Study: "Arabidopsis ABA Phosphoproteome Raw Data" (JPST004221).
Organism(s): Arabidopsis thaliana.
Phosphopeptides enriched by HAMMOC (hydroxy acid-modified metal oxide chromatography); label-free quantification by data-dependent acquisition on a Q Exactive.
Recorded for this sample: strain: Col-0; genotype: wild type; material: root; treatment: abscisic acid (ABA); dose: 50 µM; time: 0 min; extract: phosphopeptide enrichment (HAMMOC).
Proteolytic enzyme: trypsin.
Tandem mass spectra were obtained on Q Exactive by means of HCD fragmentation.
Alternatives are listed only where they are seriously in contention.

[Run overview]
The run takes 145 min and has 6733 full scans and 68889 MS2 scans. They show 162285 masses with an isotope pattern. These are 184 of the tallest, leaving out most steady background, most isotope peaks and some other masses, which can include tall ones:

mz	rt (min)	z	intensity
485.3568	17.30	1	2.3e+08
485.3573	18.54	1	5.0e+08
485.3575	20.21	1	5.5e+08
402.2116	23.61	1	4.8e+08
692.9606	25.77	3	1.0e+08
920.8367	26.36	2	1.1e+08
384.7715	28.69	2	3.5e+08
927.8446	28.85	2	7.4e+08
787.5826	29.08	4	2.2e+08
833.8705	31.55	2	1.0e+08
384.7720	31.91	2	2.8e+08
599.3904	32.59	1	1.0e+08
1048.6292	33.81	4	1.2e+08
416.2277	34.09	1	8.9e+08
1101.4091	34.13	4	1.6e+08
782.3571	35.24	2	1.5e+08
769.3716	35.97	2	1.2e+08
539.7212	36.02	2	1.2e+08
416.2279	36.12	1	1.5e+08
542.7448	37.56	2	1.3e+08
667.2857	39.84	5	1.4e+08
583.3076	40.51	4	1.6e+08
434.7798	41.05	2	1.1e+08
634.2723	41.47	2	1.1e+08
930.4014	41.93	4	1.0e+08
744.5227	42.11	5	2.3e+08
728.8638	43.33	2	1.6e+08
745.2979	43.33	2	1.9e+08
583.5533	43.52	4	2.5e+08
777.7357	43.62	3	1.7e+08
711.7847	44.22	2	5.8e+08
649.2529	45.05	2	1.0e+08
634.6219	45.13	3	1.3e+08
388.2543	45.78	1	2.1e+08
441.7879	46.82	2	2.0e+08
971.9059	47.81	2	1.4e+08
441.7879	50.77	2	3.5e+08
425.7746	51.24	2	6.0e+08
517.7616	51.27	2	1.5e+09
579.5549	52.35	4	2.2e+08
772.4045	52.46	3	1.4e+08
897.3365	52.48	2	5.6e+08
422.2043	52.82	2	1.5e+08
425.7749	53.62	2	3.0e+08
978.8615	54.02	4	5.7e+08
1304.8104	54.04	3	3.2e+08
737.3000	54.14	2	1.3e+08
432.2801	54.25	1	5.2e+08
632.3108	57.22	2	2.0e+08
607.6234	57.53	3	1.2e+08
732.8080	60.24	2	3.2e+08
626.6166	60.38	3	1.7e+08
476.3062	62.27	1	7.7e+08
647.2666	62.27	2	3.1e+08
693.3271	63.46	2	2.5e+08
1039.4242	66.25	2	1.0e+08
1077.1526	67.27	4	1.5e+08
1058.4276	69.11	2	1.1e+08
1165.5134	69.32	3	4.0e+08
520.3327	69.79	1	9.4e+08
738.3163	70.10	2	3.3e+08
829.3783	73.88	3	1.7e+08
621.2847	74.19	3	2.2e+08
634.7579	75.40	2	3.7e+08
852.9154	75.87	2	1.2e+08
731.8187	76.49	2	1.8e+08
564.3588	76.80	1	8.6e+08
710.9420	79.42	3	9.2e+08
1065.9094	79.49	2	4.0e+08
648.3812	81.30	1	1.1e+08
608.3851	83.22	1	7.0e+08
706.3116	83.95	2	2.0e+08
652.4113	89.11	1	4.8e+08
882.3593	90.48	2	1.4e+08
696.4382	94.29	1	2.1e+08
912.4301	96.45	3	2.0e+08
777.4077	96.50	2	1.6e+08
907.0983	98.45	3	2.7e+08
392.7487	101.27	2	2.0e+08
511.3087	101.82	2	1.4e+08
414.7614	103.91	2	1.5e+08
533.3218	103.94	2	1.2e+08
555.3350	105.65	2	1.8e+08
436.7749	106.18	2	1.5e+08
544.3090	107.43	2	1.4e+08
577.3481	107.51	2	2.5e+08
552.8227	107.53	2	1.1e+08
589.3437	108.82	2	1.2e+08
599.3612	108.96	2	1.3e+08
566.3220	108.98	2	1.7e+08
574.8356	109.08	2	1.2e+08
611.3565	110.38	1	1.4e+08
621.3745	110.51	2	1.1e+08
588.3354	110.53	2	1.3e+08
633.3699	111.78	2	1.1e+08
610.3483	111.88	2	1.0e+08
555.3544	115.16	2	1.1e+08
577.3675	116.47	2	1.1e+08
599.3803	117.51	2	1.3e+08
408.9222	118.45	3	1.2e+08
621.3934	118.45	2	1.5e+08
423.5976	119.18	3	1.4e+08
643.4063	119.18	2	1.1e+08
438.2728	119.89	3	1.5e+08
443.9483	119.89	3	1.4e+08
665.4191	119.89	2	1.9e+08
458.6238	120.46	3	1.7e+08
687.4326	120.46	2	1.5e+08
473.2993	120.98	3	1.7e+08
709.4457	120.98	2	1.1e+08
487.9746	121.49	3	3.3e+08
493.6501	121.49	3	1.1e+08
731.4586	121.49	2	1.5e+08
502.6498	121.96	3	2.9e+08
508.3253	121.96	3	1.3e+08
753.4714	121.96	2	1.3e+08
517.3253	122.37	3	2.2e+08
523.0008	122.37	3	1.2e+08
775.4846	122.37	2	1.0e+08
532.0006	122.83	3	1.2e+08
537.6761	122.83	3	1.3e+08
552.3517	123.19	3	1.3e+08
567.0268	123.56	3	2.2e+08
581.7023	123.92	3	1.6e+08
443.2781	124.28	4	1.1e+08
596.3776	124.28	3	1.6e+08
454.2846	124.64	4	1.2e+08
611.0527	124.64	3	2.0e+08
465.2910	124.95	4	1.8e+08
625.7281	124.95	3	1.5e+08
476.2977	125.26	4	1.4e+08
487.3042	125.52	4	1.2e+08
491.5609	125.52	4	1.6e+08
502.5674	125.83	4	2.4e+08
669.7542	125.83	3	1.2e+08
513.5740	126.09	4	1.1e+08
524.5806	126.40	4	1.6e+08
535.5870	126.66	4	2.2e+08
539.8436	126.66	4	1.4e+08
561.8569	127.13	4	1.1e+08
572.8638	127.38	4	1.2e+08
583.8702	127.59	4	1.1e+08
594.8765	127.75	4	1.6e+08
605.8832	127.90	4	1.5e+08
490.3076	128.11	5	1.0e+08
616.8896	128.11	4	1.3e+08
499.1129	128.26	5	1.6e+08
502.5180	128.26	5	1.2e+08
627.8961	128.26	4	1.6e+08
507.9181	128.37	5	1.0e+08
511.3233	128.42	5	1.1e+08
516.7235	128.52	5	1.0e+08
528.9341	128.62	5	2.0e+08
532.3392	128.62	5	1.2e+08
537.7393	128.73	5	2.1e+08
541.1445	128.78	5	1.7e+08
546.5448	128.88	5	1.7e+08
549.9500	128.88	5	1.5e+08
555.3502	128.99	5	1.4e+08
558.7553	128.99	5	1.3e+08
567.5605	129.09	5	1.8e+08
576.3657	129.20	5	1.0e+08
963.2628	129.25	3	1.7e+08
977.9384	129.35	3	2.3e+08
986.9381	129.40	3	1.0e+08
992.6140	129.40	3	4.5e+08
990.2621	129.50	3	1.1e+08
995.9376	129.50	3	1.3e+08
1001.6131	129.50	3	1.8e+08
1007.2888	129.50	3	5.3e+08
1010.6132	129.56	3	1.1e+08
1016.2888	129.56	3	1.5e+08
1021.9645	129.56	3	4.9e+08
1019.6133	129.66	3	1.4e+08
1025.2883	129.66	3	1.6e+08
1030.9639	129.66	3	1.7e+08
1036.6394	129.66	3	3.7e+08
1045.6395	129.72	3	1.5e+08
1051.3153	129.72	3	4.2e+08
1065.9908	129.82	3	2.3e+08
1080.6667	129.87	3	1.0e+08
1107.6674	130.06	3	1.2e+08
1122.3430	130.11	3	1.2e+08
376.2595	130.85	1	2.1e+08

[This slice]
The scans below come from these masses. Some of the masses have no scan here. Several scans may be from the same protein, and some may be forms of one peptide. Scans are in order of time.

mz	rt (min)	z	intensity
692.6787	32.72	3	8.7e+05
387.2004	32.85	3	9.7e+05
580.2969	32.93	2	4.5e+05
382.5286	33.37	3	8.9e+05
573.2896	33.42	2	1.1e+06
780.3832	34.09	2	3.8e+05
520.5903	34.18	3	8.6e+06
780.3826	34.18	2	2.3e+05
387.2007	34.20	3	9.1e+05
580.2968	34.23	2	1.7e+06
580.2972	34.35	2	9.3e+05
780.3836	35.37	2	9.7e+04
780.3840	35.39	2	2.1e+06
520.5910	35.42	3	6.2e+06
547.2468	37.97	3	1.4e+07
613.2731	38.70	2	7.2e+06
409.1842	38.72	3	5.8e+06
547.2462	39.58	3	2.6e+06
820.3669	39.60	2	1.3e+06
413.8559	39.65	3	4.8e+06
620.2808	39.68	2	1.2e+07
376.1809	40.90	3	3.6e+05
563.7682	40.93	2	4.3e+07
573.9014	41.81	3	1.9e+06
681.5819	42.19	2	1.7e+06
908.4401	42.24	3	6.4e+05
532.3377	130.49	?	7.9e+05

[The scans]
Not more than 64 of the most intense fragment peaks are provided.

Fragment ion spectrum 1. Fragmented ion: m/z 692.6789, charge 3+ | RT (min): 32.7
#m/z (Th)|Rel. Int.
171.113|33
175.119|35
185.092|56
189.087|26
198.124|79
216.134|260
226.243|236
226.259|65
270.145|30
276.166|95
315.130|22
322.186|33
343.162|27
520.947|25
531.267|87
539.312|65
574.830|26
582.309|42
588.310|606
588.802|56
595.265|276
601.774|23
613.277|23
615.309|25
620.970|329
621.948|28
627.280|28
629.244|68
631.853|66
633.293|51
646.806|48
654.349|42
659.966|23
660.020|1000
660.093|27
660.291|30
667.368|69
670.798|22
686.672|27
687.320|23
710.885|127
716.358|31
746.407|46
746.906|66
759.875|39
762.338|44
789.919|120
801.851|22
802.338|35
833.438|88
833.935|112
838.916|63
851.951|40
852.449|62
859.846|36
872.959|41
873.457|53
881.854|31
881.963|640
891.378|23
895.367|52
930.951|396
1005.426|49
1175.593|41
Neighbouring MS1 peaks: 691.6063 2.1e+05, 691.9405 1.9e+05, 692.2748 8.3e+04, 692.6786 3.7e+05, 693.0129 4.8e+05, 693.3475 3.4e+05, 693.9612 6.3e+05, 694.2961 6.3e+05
Peak labels: y1 175.119; internal-PS 185.092; b2-18 198.124; b2 216.134; y2 276.166; internal-PSSA 343.162; y10-98^2 539.312; y11-98^2 574.830; y11-17^2 615.309; y18^3 620.970; y12-98^2 631.853; p-98^3 660.020; y13-98^2 667.368; p-18^3 686.672; y14-98^2 710.885; b8 716.358; y15-98^2 746.407; y15-98^2 isotope 746.906; y14^2 759.875; y16-98^2 789.919; y17-98^2 833.438; y17-98^2 isotope 833.935; y16^2 838.916; b18-98^2 851.951; b18-98^2 isotope 852.449; y18-98^2 881.963; y18^2 930.951; y10 1175.593
ID: SKPSSASANAPPTLRPAS[Phospho]TR, probable, 85%; or SKPSSASANAPPT[Phospho]LRPASTR, outside chance, 15%
Protein: Protein IQ-DOMAIN 14 (IQD14, Q8LPG9)

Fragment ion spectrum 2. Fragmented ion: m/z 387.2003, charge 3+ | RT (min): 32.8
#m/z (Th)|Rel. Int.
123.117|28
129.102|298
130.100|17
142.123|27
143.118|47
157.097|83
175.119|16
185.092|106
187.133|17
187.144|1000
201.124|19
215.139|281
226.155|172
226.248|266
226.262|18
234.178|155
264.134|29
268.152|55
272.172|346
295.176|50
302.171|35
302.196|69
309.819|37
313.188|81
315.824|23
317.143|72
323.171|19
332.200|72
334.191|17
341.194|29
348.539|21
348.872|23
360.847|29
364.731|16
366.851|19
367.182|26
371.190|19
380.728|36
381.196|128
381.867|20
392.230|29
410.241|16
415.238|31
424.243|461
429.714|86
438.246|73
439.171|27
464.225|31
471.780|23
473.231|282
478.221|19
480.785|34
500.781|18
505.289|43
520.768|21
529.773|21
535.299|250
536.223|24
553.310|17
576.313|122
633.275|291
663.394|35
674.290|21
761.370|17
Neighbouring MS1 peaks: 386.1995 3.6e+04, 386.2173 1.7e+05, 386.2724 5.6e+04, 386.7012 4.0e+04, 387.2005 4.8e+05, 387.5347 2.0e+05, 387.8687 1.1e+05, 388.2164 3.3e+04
Peak labels: internal-SP-28 157.097; y1 175.119; internal-SP 185.092; a2 187.144; internal-LS 201.124; b2 215.139; internal-PK 226.155; y5-98^2 268.152; y2 272.172; internal-SPK-18 295.176; b3 302.171; internal-SPK 313.188; y8^3 315.824; y5^2 317.143; y6-98^2 332.200; y3-98 341.194; y7-98^2 380.728; internal-SPKP 410.241; y8-98^2 424.243; y7^2 429.714; y4-98 438.246; y3 439.171; y8-18^2 464.225; y8^2 473.231; y9-98^2 480.785; y9-18^2 520.768; y9^2 529.773; y5-98 535.299; y4 536.223; y5 633.275; y6-98 663.394; y6 761.370
ID: TLSPKPPS[Phospho]PR, secure, 99%
Protein: Protein IQ-DOMAIN 14 (IQD14, Q8LPG9)

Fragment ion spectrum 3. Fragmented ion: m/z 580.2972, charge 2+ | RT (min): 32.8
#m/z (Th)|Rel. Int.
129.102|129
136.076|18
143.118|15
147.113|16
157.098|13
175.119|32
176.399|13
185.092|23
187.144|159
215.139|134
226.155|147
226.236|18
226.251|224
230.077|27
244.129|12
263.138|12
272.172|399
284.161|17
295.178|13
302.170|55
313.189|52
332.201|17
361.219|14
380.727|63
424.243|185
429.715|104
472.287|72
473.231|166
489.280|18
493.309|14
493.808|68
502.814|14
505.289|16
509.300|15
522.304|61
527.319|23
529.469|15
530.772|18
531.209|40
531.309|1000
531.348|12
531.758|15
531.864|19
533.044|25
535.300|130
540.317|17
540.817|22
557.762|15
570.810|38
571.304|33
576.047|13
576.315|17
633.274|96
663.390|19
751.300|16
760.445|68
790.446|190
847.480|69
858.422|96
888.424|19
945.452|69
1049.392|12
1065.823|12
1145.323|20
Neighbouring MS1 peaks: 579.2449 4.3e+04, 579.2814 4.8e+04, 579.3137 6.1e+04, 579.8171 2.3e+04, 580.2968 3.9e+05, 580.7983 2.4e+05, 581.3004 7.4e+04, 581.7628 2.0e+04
The same neutral mass as scan 2, in a different charge state and at about the same time. Recurring here: scan 2's b2, b3, y1, y2, y5, y7^2 and y8^2.
Peak labels: internal-SP-28 157.098; y1 175.119; internal-SP 185.092; a2 187.144; b2 215.139; internal-PK 226.155; y2 272.172; b3-18 284.161; internal-SPK-18 295.178; b3 302.170; internal-SPK 313.189; y6-98^2 332.201; b7^2 361.219; y7-98^2 380.727; y8-98^2 424.243; y7^2 429.715; y8^2 473.231; b5 527.319; p-98^2 531.309; y5-98 535.300; y5 633.274; y6-98 663.390; y7-98 760.445; b8-98 790.446; y8-98 847.480; y7 858.422; b8 888.424; y8 945.452
ID: TLSPKPPS[Phospho]PR, secure, 99%
Protein: Protein IQ-DOMAIN 14 (IQD14, Q8LPG9)

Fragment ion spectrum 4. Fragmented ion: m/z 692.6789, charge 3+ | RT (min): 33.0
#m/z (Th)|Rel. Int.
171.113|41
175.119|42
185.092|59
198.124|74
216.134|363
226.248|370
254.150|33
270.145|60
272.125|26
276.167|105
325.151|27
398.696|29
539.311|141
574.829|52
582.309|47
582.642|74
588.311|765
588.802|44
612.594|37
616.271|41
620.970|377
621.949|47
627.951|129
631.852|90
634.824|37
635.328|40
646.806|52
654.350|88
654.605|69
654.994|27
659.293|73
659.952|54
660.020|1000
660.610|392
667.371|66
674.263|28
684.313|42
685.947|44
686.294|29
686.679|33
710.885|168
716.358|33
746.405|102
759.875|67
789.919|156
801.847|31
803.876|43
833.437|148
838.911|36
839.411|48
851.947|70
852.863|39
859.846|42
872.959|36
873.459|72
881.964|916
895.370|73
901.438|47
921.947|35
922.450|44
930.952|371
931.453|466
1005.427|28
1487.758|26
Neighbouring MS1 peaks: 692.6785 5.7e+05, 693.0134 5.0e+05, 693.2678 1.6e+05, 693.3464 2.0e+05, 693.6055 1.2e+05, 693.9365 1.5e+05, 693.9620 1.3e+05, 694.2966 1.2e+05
Same precursor as scan 1 and at about the same time. The peaks in common include that scan's b2, b8, y1, y2, y14^2, y16^2, y18^2 and y18^3.
Peak labels: y1 175.119; internal-PS 185.092; b2-18 198.124; b2 216.134; internal-PSS 272.125; y2 276.167; y10-98^2 539.311; y11-98^2 574.829; y18^3 620.970; y12-98^2 631.852; p-98^3 660.020; y13-98^2 667.371; p-18^3 686.679; y14-98^2 710.885; b8 716.358; y15-98^2 746.405; y14^2 759.875; y16-98^2 789.919; y17-98^2 833.437; y16^2 838.911; y16^2 isotope 839.411; b18-98^2 851.947; y18-98^2 881.964; b10 901.438; y18-18^2 921.947; y18-18^2 isotope 922.450; y18^2 930.952; y18^2 isotope 931.453
ID: SKPSSASANAPPTLRPAS[Phospho]TR, favoured, 80%; or SKPSSASANAPPT[Phospho]LRPASTR, outside chance, 15%
Protein: Protein IQ-DOMAIN 14 (IQD14, Q8LPG9)

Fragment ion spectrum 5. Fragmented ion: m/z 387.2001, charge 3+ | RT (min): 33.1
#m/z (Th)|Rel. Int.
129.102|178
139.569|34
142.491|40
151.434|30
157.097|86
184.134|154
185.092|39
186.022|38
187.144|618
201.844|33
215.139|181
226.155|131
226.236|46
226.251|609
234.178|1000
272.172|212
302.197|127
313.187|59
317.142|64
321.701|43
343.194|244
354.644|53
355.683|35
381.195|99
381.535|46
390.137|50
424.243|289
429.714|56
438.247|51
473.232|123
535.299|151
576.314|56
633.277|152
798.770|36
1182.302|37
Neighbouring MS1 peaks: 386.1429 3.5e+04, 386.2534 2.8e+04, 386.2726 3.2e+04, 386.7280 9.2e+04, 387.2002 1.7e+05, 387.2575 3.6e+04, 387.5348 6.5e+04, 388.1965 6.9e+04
Same precursor as scan 2 and at about the same time. Recurring here: scan 2's b2, y2, y5, y5^2, y7^2 and y8^2.
Peak labels: a2 187.144; b2 215.139; y2 272.172; internal-SPK 313.187; y5^2 317.142; y8-98^2 424.243; y7^2 429.714; y4-98 438.247; y8^2 473.232; y5-98 535.299; y5 633.277
ID: TLSPKPPS[Phospho]PR, secure, 99%
Protein: Protein IQ-DOMAIN 14 (IQD14, Q8LPG9)

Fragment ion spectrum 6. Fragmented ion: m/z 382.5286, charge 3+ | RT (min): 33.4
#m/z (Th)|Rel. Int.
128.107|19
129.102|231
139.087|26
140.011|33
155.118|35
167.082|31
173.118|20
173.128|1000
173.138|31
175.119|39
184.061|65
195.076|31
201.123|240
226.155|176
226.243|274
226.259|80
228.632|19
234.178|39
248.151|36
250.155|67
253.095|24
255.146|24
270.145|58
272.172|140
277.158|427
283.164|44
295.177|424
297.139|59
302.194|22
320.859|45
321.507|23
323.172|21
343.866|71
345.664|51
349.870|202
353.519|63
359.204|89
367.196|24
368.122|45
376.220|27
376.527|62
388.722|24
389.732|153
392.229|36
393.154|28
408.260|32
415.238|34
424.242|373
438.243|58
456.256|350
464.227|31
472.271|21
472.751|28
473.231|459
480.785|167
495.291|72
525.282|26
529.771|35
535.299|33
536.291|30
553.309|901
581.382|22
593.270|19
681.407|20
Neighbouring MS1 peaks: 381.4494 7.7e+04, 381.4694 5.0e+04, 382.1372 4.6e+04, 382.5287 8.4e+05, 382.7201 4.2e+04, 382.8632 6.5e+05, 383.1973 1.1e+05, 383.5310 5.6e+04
Peak labels: a2 173.128; y1 175.119; b2 201.123; internal-PK 226.155; y4^2 228.632; b5-98^2 248.151; y2-17 255.146; b3-98 270.145; y2 272.172; y5^2 277.158; b5^2 297.139; b6^2 345.664; p-98^3 349.870; y9^3 353.519; y3 359.204; b4-98 367.196; b3 368.122; p-18^3 376.527; b8-98^2 388.722; y7^2 389.732; internal-S[Phospho]PK 393.154; y8-98^2 424.242; y4-18 438.243; y4 456.256; y8-18^2 464.227; y8^2 473.231; y9-98^2 480.785; b5-98 495.291; y9^2 529.771; y5-18 535.299; y5 553.309; b5 593.270; y6 681.407
ID: SLS[Phospho]PKPPSPR, secure, 99%
Protein: Protein IQ-DOMAIN 14 (IQD14, Q8LPG9)

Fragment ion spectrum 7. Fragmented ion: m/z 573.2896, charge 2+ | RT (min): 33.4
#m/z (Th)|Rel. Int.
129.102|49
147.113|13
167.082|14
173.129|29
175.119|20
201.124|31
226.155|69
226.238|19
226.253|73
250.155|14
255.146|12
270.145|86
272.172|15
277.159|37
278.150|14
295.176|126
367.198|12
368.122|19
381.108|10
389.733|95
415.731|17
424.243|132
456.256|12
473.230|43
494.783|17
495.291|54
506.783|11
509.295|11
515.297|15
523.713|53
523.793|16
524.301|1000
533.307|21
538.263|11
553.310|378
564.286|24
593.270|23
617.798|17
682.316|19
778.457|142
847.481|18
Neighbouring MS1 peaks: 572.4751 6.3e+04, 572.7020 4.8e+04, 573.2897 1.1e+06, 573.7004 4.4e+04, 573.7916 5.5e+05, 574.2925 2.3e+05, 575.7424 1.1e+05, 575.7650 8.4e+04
The same neutral mass as scan 6, in a different charge state and at about the same time. Recurring here: that scan's b5, y1, y2, y4, y5, y5^2, y7^2 and y8^2.
Peak labels: a2 173.129; y1 175.119; b2 201.124; internal-PK 226.155; y2-17 255.146; b3-98 270.145; y2 272.172; y5^2 277.159; b4-98 367.198; b3 368.122; y7^2 389.733; y8-98^2 424.243; y4 456.256; y8^2 473.230; b5-98 495.291; p-98^2 524.301; y5 553.310; p-18^2 564.286; b5 593.270; y7 778.457; y8-98 847.481
ID: SLS[Phospho]PKPPSPR, secure, 99%
Protein: Protein IQ-DOMAIN 14 (IQD14, Q8LPG9)

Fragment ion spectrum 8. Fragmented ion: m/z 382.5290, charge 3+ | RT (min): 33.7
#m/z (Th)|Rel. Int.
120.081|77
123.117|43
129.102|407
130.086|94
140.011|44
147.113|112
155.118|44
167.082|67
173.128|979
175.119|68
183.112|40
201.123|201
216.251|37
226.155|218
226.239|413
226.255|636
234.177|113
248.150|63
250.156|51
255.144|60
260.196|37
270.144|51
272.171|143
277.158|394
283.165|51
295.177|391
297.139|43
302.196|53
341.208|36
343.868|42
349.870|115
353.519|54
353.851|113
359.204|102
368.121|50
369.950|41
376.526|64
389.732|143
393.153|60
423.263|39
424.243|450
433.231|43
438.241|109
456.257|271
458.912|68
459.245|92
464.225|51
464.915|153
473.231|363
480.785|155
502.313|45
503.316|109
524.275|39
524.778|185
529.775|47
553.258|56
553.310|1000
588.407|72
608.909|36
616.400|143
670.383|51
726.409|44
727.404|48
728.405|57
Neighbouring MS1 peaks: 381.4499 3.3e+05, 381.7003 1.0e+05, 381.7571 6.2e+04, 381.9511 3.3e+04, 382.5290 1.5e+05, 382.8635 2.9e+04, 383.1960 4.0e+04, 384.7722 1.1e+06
Same neutral mass as scan 7, at another charge and at about the same time. Shared peaks include scan 7's b3, y1, y2, y4, y5, y5^2, y7^2 and y8^2.
Peak labels: a2 173.128; y1 175.119; b2-18 183.112; b2 201.123; internal-PK 226.155; b5-98^2 248.150; y2-17 255.144; b3-98 270.144; y2 272.171; y5^2 277.158; b5^2 297.139; y6^2 341.208; p-98^3 349.870; y9^3 353.519; y3 359.204; b3 368.121; p-18^3 376.526; y7^2 389.732; internal-S[Phospho]PK 393.153; y8-98^2 424.243; y4 456.257; y8-18^2 464.225; y8^2 473.231; y9-98^2 480.785; y9^2 529.775; y5 553.310
ID: SLS[Phospho]PKPPSPR, secure, 99%
Protein: Protein IQ-DOMAIN 14 (IQD14, Q8LPG9)

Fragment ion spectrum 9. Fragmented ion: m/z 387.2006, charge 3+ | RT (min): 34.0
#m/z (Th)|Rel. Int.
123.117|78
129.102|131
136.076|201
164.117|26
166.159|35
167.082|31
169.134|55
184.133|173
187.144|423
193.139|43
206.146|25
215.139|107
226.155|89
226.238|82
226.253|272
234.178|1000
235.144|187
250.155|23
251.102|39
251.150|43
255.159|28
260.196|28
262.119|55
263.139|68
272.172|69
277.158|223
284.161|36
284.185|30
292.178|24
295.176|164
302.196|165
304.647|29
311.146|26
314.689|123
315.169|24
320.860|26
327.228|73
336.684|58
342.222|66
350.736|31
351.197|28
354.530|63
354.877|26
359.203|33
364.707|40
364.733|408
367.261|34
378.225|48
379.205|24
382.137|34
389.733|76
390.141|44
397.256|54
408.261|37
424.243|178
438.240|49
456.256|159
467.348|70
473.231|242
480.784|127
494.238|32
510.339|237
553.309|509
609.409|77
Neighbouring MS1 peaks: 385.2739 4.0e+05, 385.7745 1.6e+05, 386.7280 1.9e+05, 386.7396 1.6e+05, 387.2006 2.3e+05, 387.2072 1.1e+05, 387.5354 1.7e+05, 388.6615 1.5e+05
Same neutral mass as scan 3, at another charge. A modification may sit on another residue here, which would move the fragments between the two sites. Shared peaks include that scan's b2, y2 and y8^2.
Peak labels: a2 187.144; b2 215.139; b5-98^2 255.159; y2 272.172; y5^2 277.158; b3-98 284.161; y3 359.203; b3 382.137; y7^2 389.733; y8-98^2 424.243; y4 456.256; y8^2 473.231; y9-98^2 480.784; y5 553.309
ID: TLS[Phospho]PKPPSPR, secure, 99%
Protein: Protein IQ-DOMAIN 14 (IQD14, Q8LPG9)

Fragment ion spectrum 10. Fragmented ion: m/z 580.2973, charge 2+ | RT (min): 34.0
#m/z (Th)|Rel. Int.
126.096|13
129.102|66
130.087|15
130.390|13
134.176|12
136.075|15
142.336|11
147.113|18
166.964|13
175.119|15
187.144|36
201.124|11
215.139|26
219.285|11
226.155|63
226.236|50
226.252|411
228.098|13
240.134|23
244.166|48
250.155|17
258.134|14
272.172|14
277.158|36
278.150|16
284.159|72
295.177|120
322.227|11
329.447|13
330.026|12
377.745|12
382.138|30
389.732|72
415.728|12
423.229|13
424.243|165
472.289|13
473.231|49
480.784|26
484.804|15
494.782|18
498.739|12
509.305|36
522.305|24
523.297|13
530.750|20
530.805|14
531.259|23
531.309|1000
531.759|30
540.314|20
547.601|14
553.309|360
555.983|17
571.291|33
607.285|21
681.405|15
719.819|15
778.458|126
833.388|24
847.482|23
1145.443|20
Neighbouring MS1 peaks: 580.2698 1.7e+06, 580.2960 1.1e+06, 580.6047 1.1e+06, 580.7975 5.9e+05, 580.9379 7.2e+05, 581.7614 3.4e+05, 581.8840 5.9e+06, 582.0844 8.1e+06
Same neutral mass as scan 9, in a different charge state and at about the same time. The peaks in common include scan 9's b2, b3, y2, y5, y5^2, y7^2 and y8^2.
Peak labels: y1 175.119; a2 187.144; b2 215.139; internal-PK 226.155; y2 272.172; y5^2 277.158; b3-98 284.159; b3 382.138; y7^2 389.732; y8-98^2 424.243; y8^2 473.231; y9-98^2 480.784; b5-98 509.305; p-98^2 531.309; y5 553.309; p-18^2 571.291; b5 607.285; y6 681.405; y7 778.458; y8-98 847.482
ID: TLS[Phospho]PKPPSPR, secure, 99%
Protein: Protein IQ-DOMAIN 14 (IQD14, Q8LPG9)

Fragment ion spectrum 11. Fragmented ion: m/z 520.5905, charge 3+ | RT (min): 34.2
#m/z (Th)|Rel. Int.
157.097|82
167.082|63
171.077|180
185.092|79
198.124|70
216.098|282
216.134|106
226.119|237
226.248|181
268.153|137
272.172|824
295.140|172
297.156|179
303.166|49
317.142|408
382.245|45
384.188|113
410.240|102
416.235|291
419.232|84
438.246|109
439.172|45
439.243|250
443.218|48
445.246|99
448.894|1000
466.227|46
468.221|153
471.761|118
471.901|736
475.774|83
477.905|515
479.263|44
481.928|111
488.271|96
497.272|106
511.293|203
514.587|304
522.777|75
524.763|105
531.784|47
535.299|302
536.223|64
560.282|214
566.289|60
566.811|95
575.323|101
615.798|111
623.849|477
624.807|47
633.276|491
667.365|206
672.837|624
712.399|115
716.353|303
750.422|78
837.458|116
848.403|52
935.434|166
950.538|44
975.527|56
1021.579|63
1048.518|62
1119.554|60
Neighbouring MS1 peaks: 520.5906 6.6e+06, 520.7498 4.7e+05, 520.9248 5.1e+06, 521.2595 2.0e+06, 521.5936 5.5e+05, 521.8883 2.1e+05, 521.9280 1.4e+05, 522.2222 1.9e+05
Peak labels: internal-SP-28 157.097; internal-SP-18 167.082; internal-SP 185.092; internal-PQ-28 198.124; b3 216.098; internal-SK 216.134; internal-PQ 226.119; y5-98^2 268.153; y2 272.172; b4-18 295.140; internal-PQA 297.156; internal-SSK 303.166; y5^2 317.142; internal-ASPQ 384.188; internal-PQAI 410.240; y8-98^2 419.232; y4-98 438.246; y3 439.172; y12^3 448.894; y8^2 468.221; y9-98^2 475.774; y13^3 477.905; internal-PQAIS 497.272; y10-98^2 511.293; p-18^3 514.587; y9^2 524.763; y5-98 535.299; y4 536.223; y10^2 560.282; y11-98^2 575.323; y11-17^2 615.798; y12-98^2 623.849; y5 633.276; y13-98^2 667.365; y12^2 672.837; y13^2 716.353; y7-98 750.422; y8-98 837.458; y7 848.403; y8 935.434; y9-98 950.538; y10-98 1021.579; y9 1048.518; y10 1119.554
ID: GASPQAISSKPPS[Phospho]PR, secure, 99%
Protein: Protein IQ-DOMAIN 14 (IQD14, Q8LPG9)

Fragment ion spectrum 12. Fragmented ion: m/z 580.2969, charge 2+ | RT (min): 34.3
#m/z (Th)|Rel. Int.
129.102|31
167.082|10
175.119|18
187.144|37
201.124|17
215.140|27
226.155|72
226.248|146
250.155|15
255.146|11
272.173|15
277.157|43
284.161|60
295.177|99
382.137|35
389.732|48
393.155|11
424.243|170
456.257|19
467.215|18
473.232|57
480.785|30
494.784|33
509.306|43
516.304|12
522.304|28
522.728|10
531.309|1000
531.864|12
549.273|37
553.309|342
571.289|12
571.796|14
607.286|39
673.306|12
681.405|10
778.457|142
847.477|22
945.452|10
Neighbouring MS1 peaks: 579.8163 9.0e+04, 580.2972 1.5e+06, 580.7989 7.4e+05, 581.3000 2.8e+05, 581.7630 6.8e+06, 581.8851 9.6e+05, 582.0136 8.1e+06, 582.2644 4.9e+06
Same neutral mass as scan 2, at another charge, but 2 min later. A modification may sit on another residue here, which would move the fragments between the two sites. Shared peaks include that scan's b2, y1, y2 and y8^2.
Peak labels: y1 175.119; a2 187.144; b2 215.140; internal-PK 226.155; y2-17 255.146; y2 272.173; y5^2 277.157; b3-98 284.161; b3 382.137; y7^2 389.732; internal-S[Phospho]PK 393.155; y8-98^2 424.243; y4 456.257; y8^2 473.232; y9-98^2 480.785; b5-98 509.306; p-98^2 531.309; y5 553.309; p-18^2 571.289; p-18^2 isotope 571.796; b5 607.286; y6 681.405; y7 778.457; y8-98 847.477; y8 945.452
ID: TLS[Phospho]PKPPSPR, secure, 99%
Protein: Protein IQ-DOMAIN 14 (IQD14, Q8LPG9)

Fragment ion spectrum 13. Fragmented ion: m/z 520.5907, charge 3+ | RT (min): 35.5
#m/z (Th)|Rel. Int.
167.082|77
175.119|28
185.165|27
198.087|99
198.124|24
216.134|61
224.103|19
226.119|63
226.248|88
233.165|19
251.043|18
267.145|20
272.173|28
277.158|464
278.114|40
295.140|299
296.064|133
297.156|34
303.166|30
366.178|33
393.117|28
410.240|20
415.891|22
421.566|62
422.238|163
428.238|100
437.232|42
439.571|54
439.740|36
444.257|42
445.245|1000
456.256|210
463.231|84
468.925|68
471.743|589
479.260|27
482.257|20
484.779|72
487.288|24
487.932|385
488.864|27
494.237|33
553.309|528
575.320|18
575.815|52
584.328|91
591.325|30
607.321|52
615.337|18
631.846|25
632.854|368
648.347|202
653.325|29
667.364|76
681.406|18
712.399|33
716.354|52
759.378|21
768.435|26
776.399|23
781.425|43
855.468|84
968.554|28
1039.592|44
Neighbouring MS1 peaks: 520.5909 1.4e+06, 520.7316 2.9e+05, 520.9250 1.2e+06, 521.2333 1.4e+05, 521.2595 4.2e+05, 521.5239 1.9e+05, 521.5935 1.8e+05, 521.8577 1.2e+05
Peak labels: y1 175.119; b3-98 198.087; internal-PQ-28 198.124; internal-SK 216.134; internal-PQ 226.119; y2 272.173; y5^2 277.158; b4-98 295.140; b3 296.064; internal-PQA 297.156; internal-SSK 303.166; b4 393.117; internal-PQAI 410.240; y12^3 422.238; y8^2 428.238; y4 456.256; y9^2 484.779; p-98^3 487.932; b6-98 494.237; y5 553.309; y11-18^2 575.320; y11-17^2 575.815; y11^2 584.328; b7-98 607.321; y12^2 632.854; y13-98^2 667.364; y6 681.406; y13^2 716.354; y7 768.435; y8 855.468; y9 968.554; y10 1039.592
ID: GAS[Phospho]PQAISSKPPSPR, secure, 99%
Protein: Protein IQ-DOMAIN 14 (IQD14, Q8LPG9)

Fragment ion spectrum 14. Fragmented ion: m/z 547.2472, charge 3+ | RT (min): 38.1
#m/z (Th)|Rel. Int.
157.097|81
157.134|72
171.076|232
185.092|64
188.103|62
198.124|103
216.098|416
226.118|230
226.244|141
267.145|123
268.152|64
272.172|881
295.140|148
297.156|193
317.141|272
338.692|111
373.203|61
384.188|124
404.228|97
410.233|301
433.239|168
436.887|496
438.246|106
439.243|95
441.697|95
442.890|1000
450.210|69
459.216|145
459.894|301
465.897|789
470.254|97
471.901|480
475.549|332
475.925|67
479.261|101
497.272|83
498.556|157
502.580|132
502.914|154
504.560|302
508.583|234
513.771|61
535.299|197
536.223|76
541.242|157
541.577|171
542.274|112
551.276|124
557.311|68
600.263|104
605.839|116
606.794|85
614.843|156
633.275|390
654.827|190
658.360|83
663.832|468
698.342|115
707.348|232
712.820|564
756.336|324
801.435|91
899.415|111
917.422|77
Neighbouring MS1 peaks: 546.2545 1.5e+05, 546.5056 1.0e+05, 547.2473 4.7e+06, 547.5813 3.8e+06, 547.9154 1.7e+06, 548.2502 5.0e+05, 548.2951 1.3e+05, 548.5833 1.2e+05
Against scan 13, the neutral mass is about 79.97 Da heavier. Recurring here: that scan's y2. Moved by the same mass, divided by the ion's charge: scan 13's y4 to 536.223, y5 to 633.275, y5^2 to 317.141, y13^2 to 756.336.
Peak labels: a3 188.103; b3 216.098; y5-98^2 268.152; y2 272.172; b4-18 295.140; internal-PQA 297.156; y5^2 317.141; internal-ASPQ 384.188; y4-98 438.246; y8-98^2 459.216; y12^3 475.549; y13^3 504.560; y5-98 535.299; y4 536.223; p-18^3 541.242; p-18^3 isotope 541.577; y10-98^2 551.276; y10^2 600.263; y5 633.275; y12-98^2 663.832; y13-98^2 707.348; y12^2 712.820; y13^2 756.336; y8-98 917.422
ID: GASPQAIS[Phospho]SKPPS[Phospho]PR, favoured, 80%; or GASPQAISS[Phospho]KPPS[Phospho]PR, outside chance, 15%
Protein: Protein IQ-DOMAIN 14 (IQD14, Q8LPG9)

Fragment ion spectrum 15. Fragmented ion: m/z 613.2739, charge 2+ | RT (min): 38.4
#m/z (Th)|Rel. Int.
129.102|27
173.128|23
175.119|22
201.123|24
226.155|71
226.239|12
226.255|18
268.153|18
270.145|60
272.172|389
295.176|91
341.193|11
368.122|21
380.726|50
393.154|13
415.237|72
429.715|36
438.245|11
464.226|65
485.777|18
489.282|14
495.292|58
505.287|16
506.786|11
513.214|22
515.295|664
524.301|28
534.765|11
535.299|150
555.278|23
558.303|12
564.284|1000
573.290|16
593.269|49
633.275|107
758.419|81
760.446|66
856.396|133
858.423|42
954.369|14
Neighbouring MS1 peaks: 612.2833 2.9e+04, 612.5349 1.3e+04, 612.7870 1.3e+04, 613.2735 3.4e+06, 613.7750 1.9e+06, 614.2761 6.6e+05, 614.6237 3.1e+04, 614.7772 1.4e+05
Compared with scan 8, the neutral mass is about 79.97 Da heavier. Shared peaks include that scan's b2, b3, y1 and y2. Moved by the same mass, divided by the ion's charge: that scan's y5 to 633.275, y7^2 to 429.715, y8^2 to 513.214.
Peak labels: a2 173.128; y1 175.119; b2 201.123; internal-PK 226.155; y5-98^2 268.153; b3-98 270.145; y2 272.172; y3-98 341.193; b3 368.122; y7-98^2 380.726; internal-S[Phospho]PK 393.154; y7^2 429.715; y4-98 438.245; y8-98^2 464.226; b5-98 495.292; y8^2 513.214; y5-98 535.299; p-98^2 564.284; b5 593.269; y5 633.275; y7-98 760.446; b8-98 856.396; y7 858.423; b8 954.369
ID: SLS[Phospho]PKPPS[Phospho]PR, secure, 99%
Protein: Protein IQ-DOMAIN 14 (IQD14, Q8LPG9)

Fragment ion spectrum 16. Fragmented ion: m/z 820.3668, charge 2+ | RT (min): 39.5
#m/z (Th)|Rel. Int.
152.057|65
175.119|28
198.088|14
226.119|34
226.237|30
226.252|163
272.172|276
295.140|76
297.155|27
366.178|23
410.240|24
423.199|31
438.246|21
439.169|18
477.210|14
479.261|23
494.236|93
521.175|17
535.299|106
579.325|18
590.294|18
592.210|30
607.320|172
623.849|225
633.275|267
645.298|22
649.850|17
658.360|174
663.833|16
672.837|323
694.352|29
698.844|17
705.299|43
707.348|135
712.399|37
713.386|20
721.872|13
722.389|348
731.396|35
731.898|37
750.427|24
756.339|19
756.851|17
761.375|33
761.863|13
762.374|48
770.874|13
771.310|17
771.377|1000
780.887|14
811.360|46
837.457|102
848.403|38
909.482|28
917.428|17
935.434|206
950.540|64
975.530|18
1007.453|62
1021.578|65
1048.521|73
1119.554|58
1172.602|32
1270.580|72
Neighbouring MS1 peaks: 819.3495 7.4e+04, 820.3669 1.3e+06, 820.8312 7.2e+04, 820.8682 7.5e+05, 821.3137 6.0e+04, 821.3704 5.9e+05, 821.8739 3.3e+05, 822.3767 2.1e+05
Relative to scan 13, the neutral mass is about 79.97 Da heavier. The peaks in common include scan 13's y1 and y2. Shifted by that mass: that scan's y5 to 633.275, y6 to 761.375, y7 to 848.403, y8 to 935.434, y9 to 1048.521.
Peak labels: y1 175.119; b3-98 198.088; internal-PQ 226.119; y2 272.172; b4-98 295.140; internal-PQA 297.155; internal-PQAI 410.240; b5-98 423.199; y4-98 438.246; y3 439.169; b6-98 494.236; b5 521.175; y5-98 535.299; b6 592.210; b7-98 607.320; y12-98^2 623.849; y5 633.275; y12-18^2 663.833; y12^2 672.837; b8-98 694.352; b7 705.299; y13-98^2 707.348; y7-98 750.427; y13^2 756.339; y6 761.375; p-98^2 771.377; p-18^2 811.360; y8-98 837.457; y7 848.403; b10-98 909.482; y8-18 917.428; y8 935.434; y9-98 950.540; b10 1007.453; y10-98 1021.578; y9 1048.521; y10 1119.554; b13-98 1270.580
ID: GAS[Phospho]PQAISSKPPS[Phospho]PR, secure, 99%
Protein: Protein IQ-DOMAIN 14 (IQD14, Q8LPG9)

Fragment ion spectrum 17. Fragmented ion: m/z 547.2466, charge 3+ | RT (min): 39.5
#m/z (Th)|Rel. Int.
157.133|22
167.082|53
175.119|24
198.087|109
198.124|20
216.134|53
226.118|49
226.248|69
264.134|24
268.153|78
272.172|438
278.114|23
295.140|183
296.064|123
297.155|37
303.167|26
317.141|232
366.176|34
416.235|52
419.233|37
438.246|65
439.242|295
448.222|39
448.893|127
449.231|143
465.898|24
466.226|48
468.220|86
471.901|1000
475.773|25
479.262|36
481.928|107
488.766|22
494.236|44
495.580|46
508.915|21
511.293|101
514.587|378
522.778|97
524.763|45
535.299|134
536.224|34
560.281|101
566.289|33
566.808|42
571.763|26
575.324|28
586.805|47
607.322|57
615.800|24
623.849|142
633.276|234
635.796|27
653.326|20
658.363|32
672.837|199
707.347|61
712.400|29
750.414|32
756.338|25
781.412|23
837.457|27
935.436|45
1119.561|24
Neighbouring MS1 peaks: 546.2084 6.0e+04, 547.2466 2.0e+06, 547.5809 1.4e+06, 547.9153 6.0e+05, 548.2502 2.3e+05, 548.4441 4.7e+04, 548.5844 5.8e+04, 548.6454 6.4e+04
Same neutral mass as scan 16, in a different charge state and at about the same time. Shared peaks include that scan's y1, y2, y5, y8, y10, y12^2 and y13^2.
Peak labels: y1 175.119; b3-98 198.087; internal-PQ-28 198.124; internal-SK 216.134; internal-PQ 226.118; y5-98^2 268.153; y2 272.172; b4-98 295.140; b3 296.064; internal-PQA 297.155; internal-SSK 303.167; y5^2 317.141; y8-98^2 419.233; y4-98 438.246; y12^3 448.893; y12^3 isotope 449.231; y8^2 468.220; y9-98^2 475.773; b6-98 494.236; y10-98^2 511.293; p-98^3 514.587; y9^2 524.763; y5-98 535.299; y4 536.224; y10^2 560.281; y11-98^2 575.324; b7-98 607.322; y11-17^2 615.800; y12-98^2 623.849; y5 633.276; b13-98^2 635.796; y12^2 672.837; y13-98^2 707.347; y13^2 756.338; y8-98 837.457; y8 935.436; y10 1119.561
ID: GAS[Phospho]PQAISSKPPS[Phospho]PR, secure, 99%
Protein: Protein IQ-DOMAIN 14 (IQD14, Q8LPG9)

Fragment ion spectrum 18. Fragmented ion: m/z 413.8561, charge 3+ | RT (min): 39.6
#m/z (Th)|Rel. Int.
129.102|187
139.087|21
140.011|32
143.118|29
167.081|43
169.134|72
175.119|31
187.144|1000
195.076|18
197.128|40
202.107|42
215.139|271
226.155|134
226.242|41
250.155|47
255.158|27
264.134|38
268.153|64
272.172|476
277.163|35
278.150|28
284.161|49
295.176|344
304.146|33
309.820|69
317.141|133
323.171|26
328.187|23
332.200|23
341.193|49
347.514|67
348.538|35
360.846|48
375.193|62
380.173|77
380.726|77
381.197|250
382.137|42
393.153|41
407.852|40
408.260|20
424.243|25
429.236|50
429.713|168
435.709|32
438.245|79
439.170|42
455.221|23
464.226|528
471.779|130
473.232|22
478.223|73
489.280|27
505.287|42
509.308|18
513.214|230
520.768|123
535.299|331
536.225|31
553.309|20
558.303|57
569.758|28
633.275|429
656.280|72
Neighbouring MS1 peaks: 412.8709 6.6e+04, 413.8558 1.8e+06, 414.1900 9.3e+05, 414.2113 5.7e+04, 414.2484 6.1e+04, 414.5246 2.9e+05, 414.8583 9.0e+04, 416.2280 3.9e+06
Compared with scan 10, the neutral mass is about 79.97 Da heavier. Shared peaks include that scan's b2, b3, y1 and y2. Moved by the same mass, divided by the ion's charge: scan 10's y5 to 633.275, y5^2 to 317.141, y7^2 to 429.713, y8^2 to 513.214.
Peak labels: y1 175.119; a2 187.144; b2-18 197.128; b2 215.139; internal-PK 226.155; b5-98^2 255.158; y5-98^2 268.153; y2 272.172; b3-98 284.161; b5^2 304.146; y5^2 317.141; y6-98^2 332.200; y3-98 341.193; y9^3 380.173; y7-98^2 380.726; p-98^3 381.197; b3 382.137; internal-S[Phospho]PK 393.153; p-18^3 407.852; y7^2 429.713; b8-98^2 435.709; y4-98 438.245; y3 439.170; y8-98^2 464.226; b5-98 509.308; y8^2 513.214; y9-98^2 520.768; y5-98 535.299; y4 536.225; y9^2 569.758; y5 633.275
ID: TLS[Phospho]PKPPS[Phospho]PR, secure, 99%
Protein: Protein IQ-DOMAIN 14 (IQD14, Q8LPG9)

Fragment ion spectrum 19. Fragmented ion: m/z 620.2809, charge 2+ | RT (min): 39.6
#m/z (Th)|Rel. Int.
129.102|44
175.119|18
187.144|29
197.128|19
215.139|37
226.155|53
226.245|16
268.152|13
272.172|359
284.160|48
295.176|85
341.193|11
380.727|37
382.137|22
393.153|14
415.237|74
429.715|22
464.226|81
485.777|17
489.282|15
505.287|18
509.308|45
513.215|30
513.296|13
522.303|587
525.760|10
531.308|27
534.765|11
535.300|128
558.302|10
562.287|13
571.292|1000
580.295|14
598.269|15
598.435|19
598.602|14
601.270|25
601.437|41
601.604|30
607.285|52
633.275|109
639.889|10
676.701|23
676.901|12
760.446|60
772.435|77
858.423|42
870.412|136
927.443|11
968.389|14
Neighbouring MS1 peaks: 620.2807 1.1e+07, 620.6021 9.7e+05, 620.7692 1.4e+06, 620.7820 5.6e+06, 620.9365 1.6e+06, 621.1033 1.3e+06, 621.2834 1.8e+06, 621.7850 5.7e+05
The same neutral mass as scan 18, in a different charge state and at about the same time. Recurring here: that scan's b2, b3, y1, y2, y5, y7^2 and y8^2.
Peak labels: y1 175.119; a2 187.144; b2-18 197.128; b2 215.139; internal-PK 226.155; y5-98^2 268.152; y2 272.172; b3-98 284.160; y3-98 341.193; y7-98^2 380.727; b3 382.137; internal-S[Phospho]PK 393.153; y7^2 429.715; y8-98^2 464.226; b5-98 509.308; y8^2 513.215; y5-98 535.300; p-98^2 571.292; b5 607.285; y5 633.275; y7-98 760.446; y7 858.423; b8-98 870.412; y8-98 927.443; b8 968.389
ID: TLS[Phospho]PKPPS[Phospho]PR, secure, 99%
Protein: Protein IQ-DOMAIN 14 (IQD14, Q8LPG9)

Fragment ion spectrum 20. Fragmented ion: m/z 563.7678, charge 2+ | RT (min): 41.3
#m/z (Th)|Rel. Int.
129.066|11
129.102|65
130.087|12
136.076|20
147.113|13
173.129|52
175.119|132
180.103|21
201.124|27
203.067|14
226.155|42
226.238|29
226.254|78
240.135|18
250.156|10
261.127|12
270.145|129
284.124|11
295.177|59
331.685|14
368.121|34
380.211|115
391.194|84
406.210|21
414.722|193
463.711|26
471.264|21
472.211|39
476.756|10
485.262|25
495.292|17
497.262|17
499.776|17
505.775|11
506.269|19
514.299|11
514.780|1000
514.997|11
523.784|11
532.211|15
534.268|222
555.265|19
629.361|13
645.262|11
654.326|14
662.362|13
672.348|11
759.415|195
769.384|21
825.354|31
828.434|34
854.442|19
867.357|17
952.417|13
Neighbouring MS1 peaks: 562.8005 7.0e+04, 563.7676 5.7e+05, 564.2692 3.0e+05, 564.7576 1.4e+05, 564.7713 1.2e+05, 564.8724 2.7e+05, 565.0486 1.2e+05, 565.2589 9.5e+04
Peak labels: a2 173.129; y1 175.119; b2 201.124; internal-PK 226.155; b3-98 270.145; y5^2 331.685; b3 368.121; y6^2 380.211; y7-98^2 414.722; y7^2 463.711; y8-98^2 471.264; b5-98 495.292; p-98^2 514.780; y4 534.268; y5 662.362; y6 759.415; y7-98 828.434; b8-98 854.442; b8 952.417
ID: SLS[Phospho]PKPFDR, secure, 99%
Protein: Protein IQ-DOMAIN 14 (IQD14, Q8LPG9)

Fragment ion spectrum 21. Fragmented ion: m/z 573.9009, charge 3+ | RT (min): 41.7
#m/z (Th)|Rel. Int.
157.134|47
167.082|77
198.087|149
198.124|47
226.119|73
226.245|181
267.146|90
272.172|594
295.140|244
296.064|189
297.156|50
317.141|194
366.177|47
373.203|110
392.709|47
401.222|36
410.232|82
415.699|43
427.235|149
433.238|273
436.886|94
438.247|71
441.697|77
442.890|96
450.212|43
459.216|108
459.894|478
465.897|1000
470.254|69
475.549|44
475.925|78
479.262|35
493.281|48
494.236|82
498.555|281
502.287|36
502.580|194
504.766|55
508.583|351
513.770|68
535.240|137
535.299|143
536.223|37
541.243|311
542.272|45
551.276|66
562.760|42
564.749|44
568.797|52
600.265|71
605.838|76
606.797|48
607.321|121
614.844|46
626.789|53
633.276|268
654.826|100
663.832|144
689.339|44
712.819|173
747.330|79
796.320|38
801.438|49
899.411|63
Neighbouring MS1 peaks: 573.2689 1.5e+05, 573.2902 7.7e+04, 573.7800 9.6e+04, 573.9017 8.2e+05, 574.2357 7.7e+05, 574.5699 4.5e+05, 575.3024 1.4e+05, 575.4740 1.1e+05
Against scan 16, the neutral mass is about 79.96 Da heavier. The peaks in common include scan 16's y2 and y5. Moved by the same mass, divided by the ion's charge: that scan's y12^2 to 712.819, y13^2 to 796.320.
Peak labels: b3-98 198.087; y2 272.172; b4-98 295.140; b3 296.064; internal-PQA 297.156; y5^2 317.141; y7-98^2 415.699; y4-98 438.247; y8-98^2 459.216; y12^3 475.549; b6-98 494.236; y5-98 535.299; y4 536.223; p-98^3 541.243; y10-98^2 551.276; y9^2 564.749; y10^2 600.265; b7-98 607.321; y5 633.276; y12-98^2 663.832; y12^2 712.819; y13-98^2 747.330; y13^2 796.320
ID: GAS[Phospho]PQAISS[Phospho]KPPS[Phospho]PR, favoured, 75%; or GAS[Phospho]PQAIS[Phospho]SKPPS[Phospho]PR, outside chance, 25%
Protein: Protein IQ-DOMAIN 14 (IQD14, Q8LPG9)

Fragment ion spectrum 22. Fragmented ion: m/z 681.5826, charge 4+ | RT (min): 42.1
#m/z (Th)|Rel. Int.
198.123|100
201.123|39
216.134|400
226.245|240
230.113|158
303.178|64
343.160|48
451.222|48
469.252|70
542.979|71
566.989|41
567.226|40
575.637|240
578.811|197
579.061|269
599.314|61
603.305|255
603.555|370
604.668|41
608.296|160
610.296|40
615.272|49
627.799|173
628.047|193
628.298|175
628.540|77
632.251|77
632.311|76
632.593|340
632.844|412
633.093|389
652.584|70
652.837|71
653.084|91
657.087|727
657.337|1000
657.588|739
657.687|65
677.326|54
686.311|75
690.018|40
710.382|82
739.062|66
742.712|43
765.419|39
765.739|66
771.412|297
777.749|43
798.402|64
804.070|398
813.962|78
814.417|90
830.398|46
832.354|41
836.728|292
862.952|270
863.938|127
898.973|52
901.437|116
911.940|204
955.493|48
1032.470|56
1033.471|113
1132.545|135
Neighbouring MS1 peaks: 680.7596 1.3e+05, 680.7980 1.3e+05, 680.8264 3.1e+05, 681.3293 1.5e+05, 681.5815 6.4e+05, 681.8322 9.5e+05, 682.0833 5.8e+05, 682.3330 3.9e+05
Peak labels: b2-18 198.123; b2 216.134; internal-ASA 230.113; y2 303.178; internal-PSSA 343.160; b10^2 451.222; y4-98 469.252; y4 567.226; y15^3 608.296; y23^4 627.799; y23^4 isotope 628.047; b7-17 628.298; p-98^4 657.087; p-98^4 isotope 657.337; p-98^4 2nd isotope 657.588; p-17^4 677.326; y14-98^2 814.417; b9 830.398; y23^3 836.728; y15-98^2 862.952; b10 901.437; y15^2 911.940; y17-98^2 955.493
ID: SKPSSASANAPPTLRPAS[Phospho]TRVPS[Phospho]QR, uncertain, 40%; or SKPSSASANAPPT[Phospho]LRPASTRVPS[Phospho]QR, outside chance, 30%; or SKPSSASANAPPTLRPAST[Phospho]RVPS[Phospho]QR, outside chance, 15%; or none of these, outside chance, 15%
Protein: Protein IQ-DOMAIN 14 (IQD14, Q8LPG9)

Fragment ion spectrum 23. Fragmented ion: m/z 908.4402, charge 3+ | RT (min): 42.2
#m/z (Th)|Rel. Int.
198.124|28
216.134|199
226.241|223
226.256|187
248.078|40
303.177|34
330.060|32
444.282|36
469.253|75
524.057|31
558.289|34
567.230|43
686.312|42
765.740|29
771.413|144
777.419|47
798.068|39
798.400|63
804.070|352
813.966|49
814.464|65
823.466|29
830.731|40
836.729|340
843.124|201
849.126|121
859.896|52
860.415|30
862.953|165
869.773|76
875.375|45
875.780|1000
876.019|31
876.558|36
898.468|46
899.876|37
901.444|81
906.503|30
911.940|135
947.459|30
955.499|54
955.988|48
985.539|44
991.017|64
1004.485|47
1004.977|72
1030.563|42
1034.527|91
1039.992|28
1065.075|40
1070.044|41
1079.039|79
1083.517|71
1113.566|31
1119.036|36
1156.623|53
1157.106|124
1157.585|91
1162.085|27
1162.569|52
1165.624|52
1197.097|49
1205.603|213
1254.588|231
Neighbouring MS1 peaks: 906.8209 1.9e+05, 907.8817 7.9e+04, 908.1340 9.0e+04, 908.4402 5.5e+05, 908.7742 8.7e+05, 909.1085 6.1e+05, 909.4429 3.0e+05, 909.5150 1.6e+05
Peak labels: b2-18 198.124; b2 216.134; y2 303.177; y4-98 469.253; b6 558.289; y4 567.230; y23^3 836.729; y15-98^2 862.953; p-98^3 875.780; y16-98^2 898.468; b10 901.444; y15^2 911.940; y16^2 947.459; y17-98^2 955.499; y18-98^2 991.017; y17^2 1004.485; y19-98^2 1034.527; y18^2 1039.992; b21-18^2 1070.044; b21^2 1079.039; y19^2 1083.517; y21-98^2 1113.566; y20^2 1119.036; b23-98^2 1162.085; y23-98^2 1205.603; y23^2 1254.588
ID: SKPSSASANAPPTLRPAS[Phospho]TRVPS[Phospho]QR, uncertain, 50%; or SKPSSASANAPPTLRPAST[Phospho]RVPS[Phospho]QR, outside chance, 20%; or SKPSSASANAPPT[Phospho]LRPASTRVPS[Phospho]QR, outside chance, 20%
Protein: Protein IQ-DOMAIN 14 (IQD14, Q8LPG9)

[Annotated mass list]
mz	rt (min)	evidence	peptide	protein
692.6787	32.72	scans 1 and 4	SKPSSASANAPPTLRPAS[Phospho]TR (site uncertain)	IQD14
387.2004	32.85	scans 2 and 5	TLSPKPPS[Phospho]PR	IQD14
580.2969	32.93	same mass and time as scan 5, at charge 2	TLSPKPPS[Phospho]PR	IQD14
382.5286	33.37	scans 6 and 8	SLS[Phospho]PKPPSPR	IQD14
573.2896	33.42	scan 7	SLS[Phospho]PKPPSPR	IQD14
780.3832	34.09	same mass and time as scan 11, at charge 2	GASPQAISSKPPS[Phospho]PR	IQD14
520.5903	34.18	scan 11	GASPQAISSKPPS[Phospho]PR	IQD14
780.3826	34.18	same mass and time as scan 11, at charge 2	GASPQAISSKPPS[Phospho]PR	IQD14
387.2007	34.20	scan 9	TLS[Phospho]PKPPSPR	IQD14
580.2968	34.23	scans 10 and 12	TLS[Phospho]PKPPSPR	IQD14
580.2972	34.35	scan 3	TLSPKPPS[Phospho]PR	IQD14
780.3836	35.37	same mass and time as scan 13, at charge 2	GAS[Phospho]PQAISSKPPSPR	IQD14
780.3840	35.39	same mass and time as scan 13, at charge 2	GAS[Phospho]PQAISSKPPSPR	IQD14
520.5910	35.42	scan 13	GAS[Phospho]PQAISSKPPSPR	IQD14
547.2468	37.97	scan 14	GASPQAIS[Phospho]SKPPS[Phospho]PR (site uncertain)	IQD14
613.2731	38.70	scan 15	SLS[Phospho]PKPPS[Phospho]PR	IQD14
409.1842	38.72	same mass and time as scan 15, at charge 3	SLS[Phospho]PKPPS[Phospho]PR	IQD14
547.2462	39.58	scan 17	GAS[Phospho]PQAISSKPPS[Phospho]PR	IQD14
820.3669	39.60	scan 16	GAS[Phospho]PQAISSKPPS[Phospho]PR	IQD14
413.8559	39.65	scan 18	TLS[Phospho]PKPPS[Phospho]PR	IQD14
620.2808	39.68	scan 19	TLS[Phospho]PKPPS[Phospho]PR	IQD14
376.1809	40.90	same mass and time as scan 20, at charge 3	SLS[Phospho]PKPFDR	IQD14
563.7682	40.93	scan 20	SLS[Phospho]PKPFDR	IQD14
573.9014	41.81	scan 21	GAS[Phospho]PQAISS[Phospho]KPPS[Phospho]PR (site uncertain)	IQD14
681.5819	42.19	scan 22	SKPSSASANAPPTLRPAS[Phospho]TRVPS[Phospho]QR (site uncertain)	IQD14
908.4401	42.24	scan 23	SKPSSASANAPPTLRPAS[Phospho]TRVPS[Phospho]QR (site uncertain)	IQD14
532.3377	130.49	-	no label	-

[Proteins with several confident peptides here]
- Scans 1, 2, 3, 4, 5, 6, 7, 8, 9, 10, 11, 12, 13, 14, 15, 16, 17, 18, 19, 20, 21, 22 and 23: 6 peptides of Protein IQ-DOMAIN 14 (IQD14, Q8LPG9). These scans cover residues 125-134, 140-149, 155-188 and 204-218 of its 668 residues.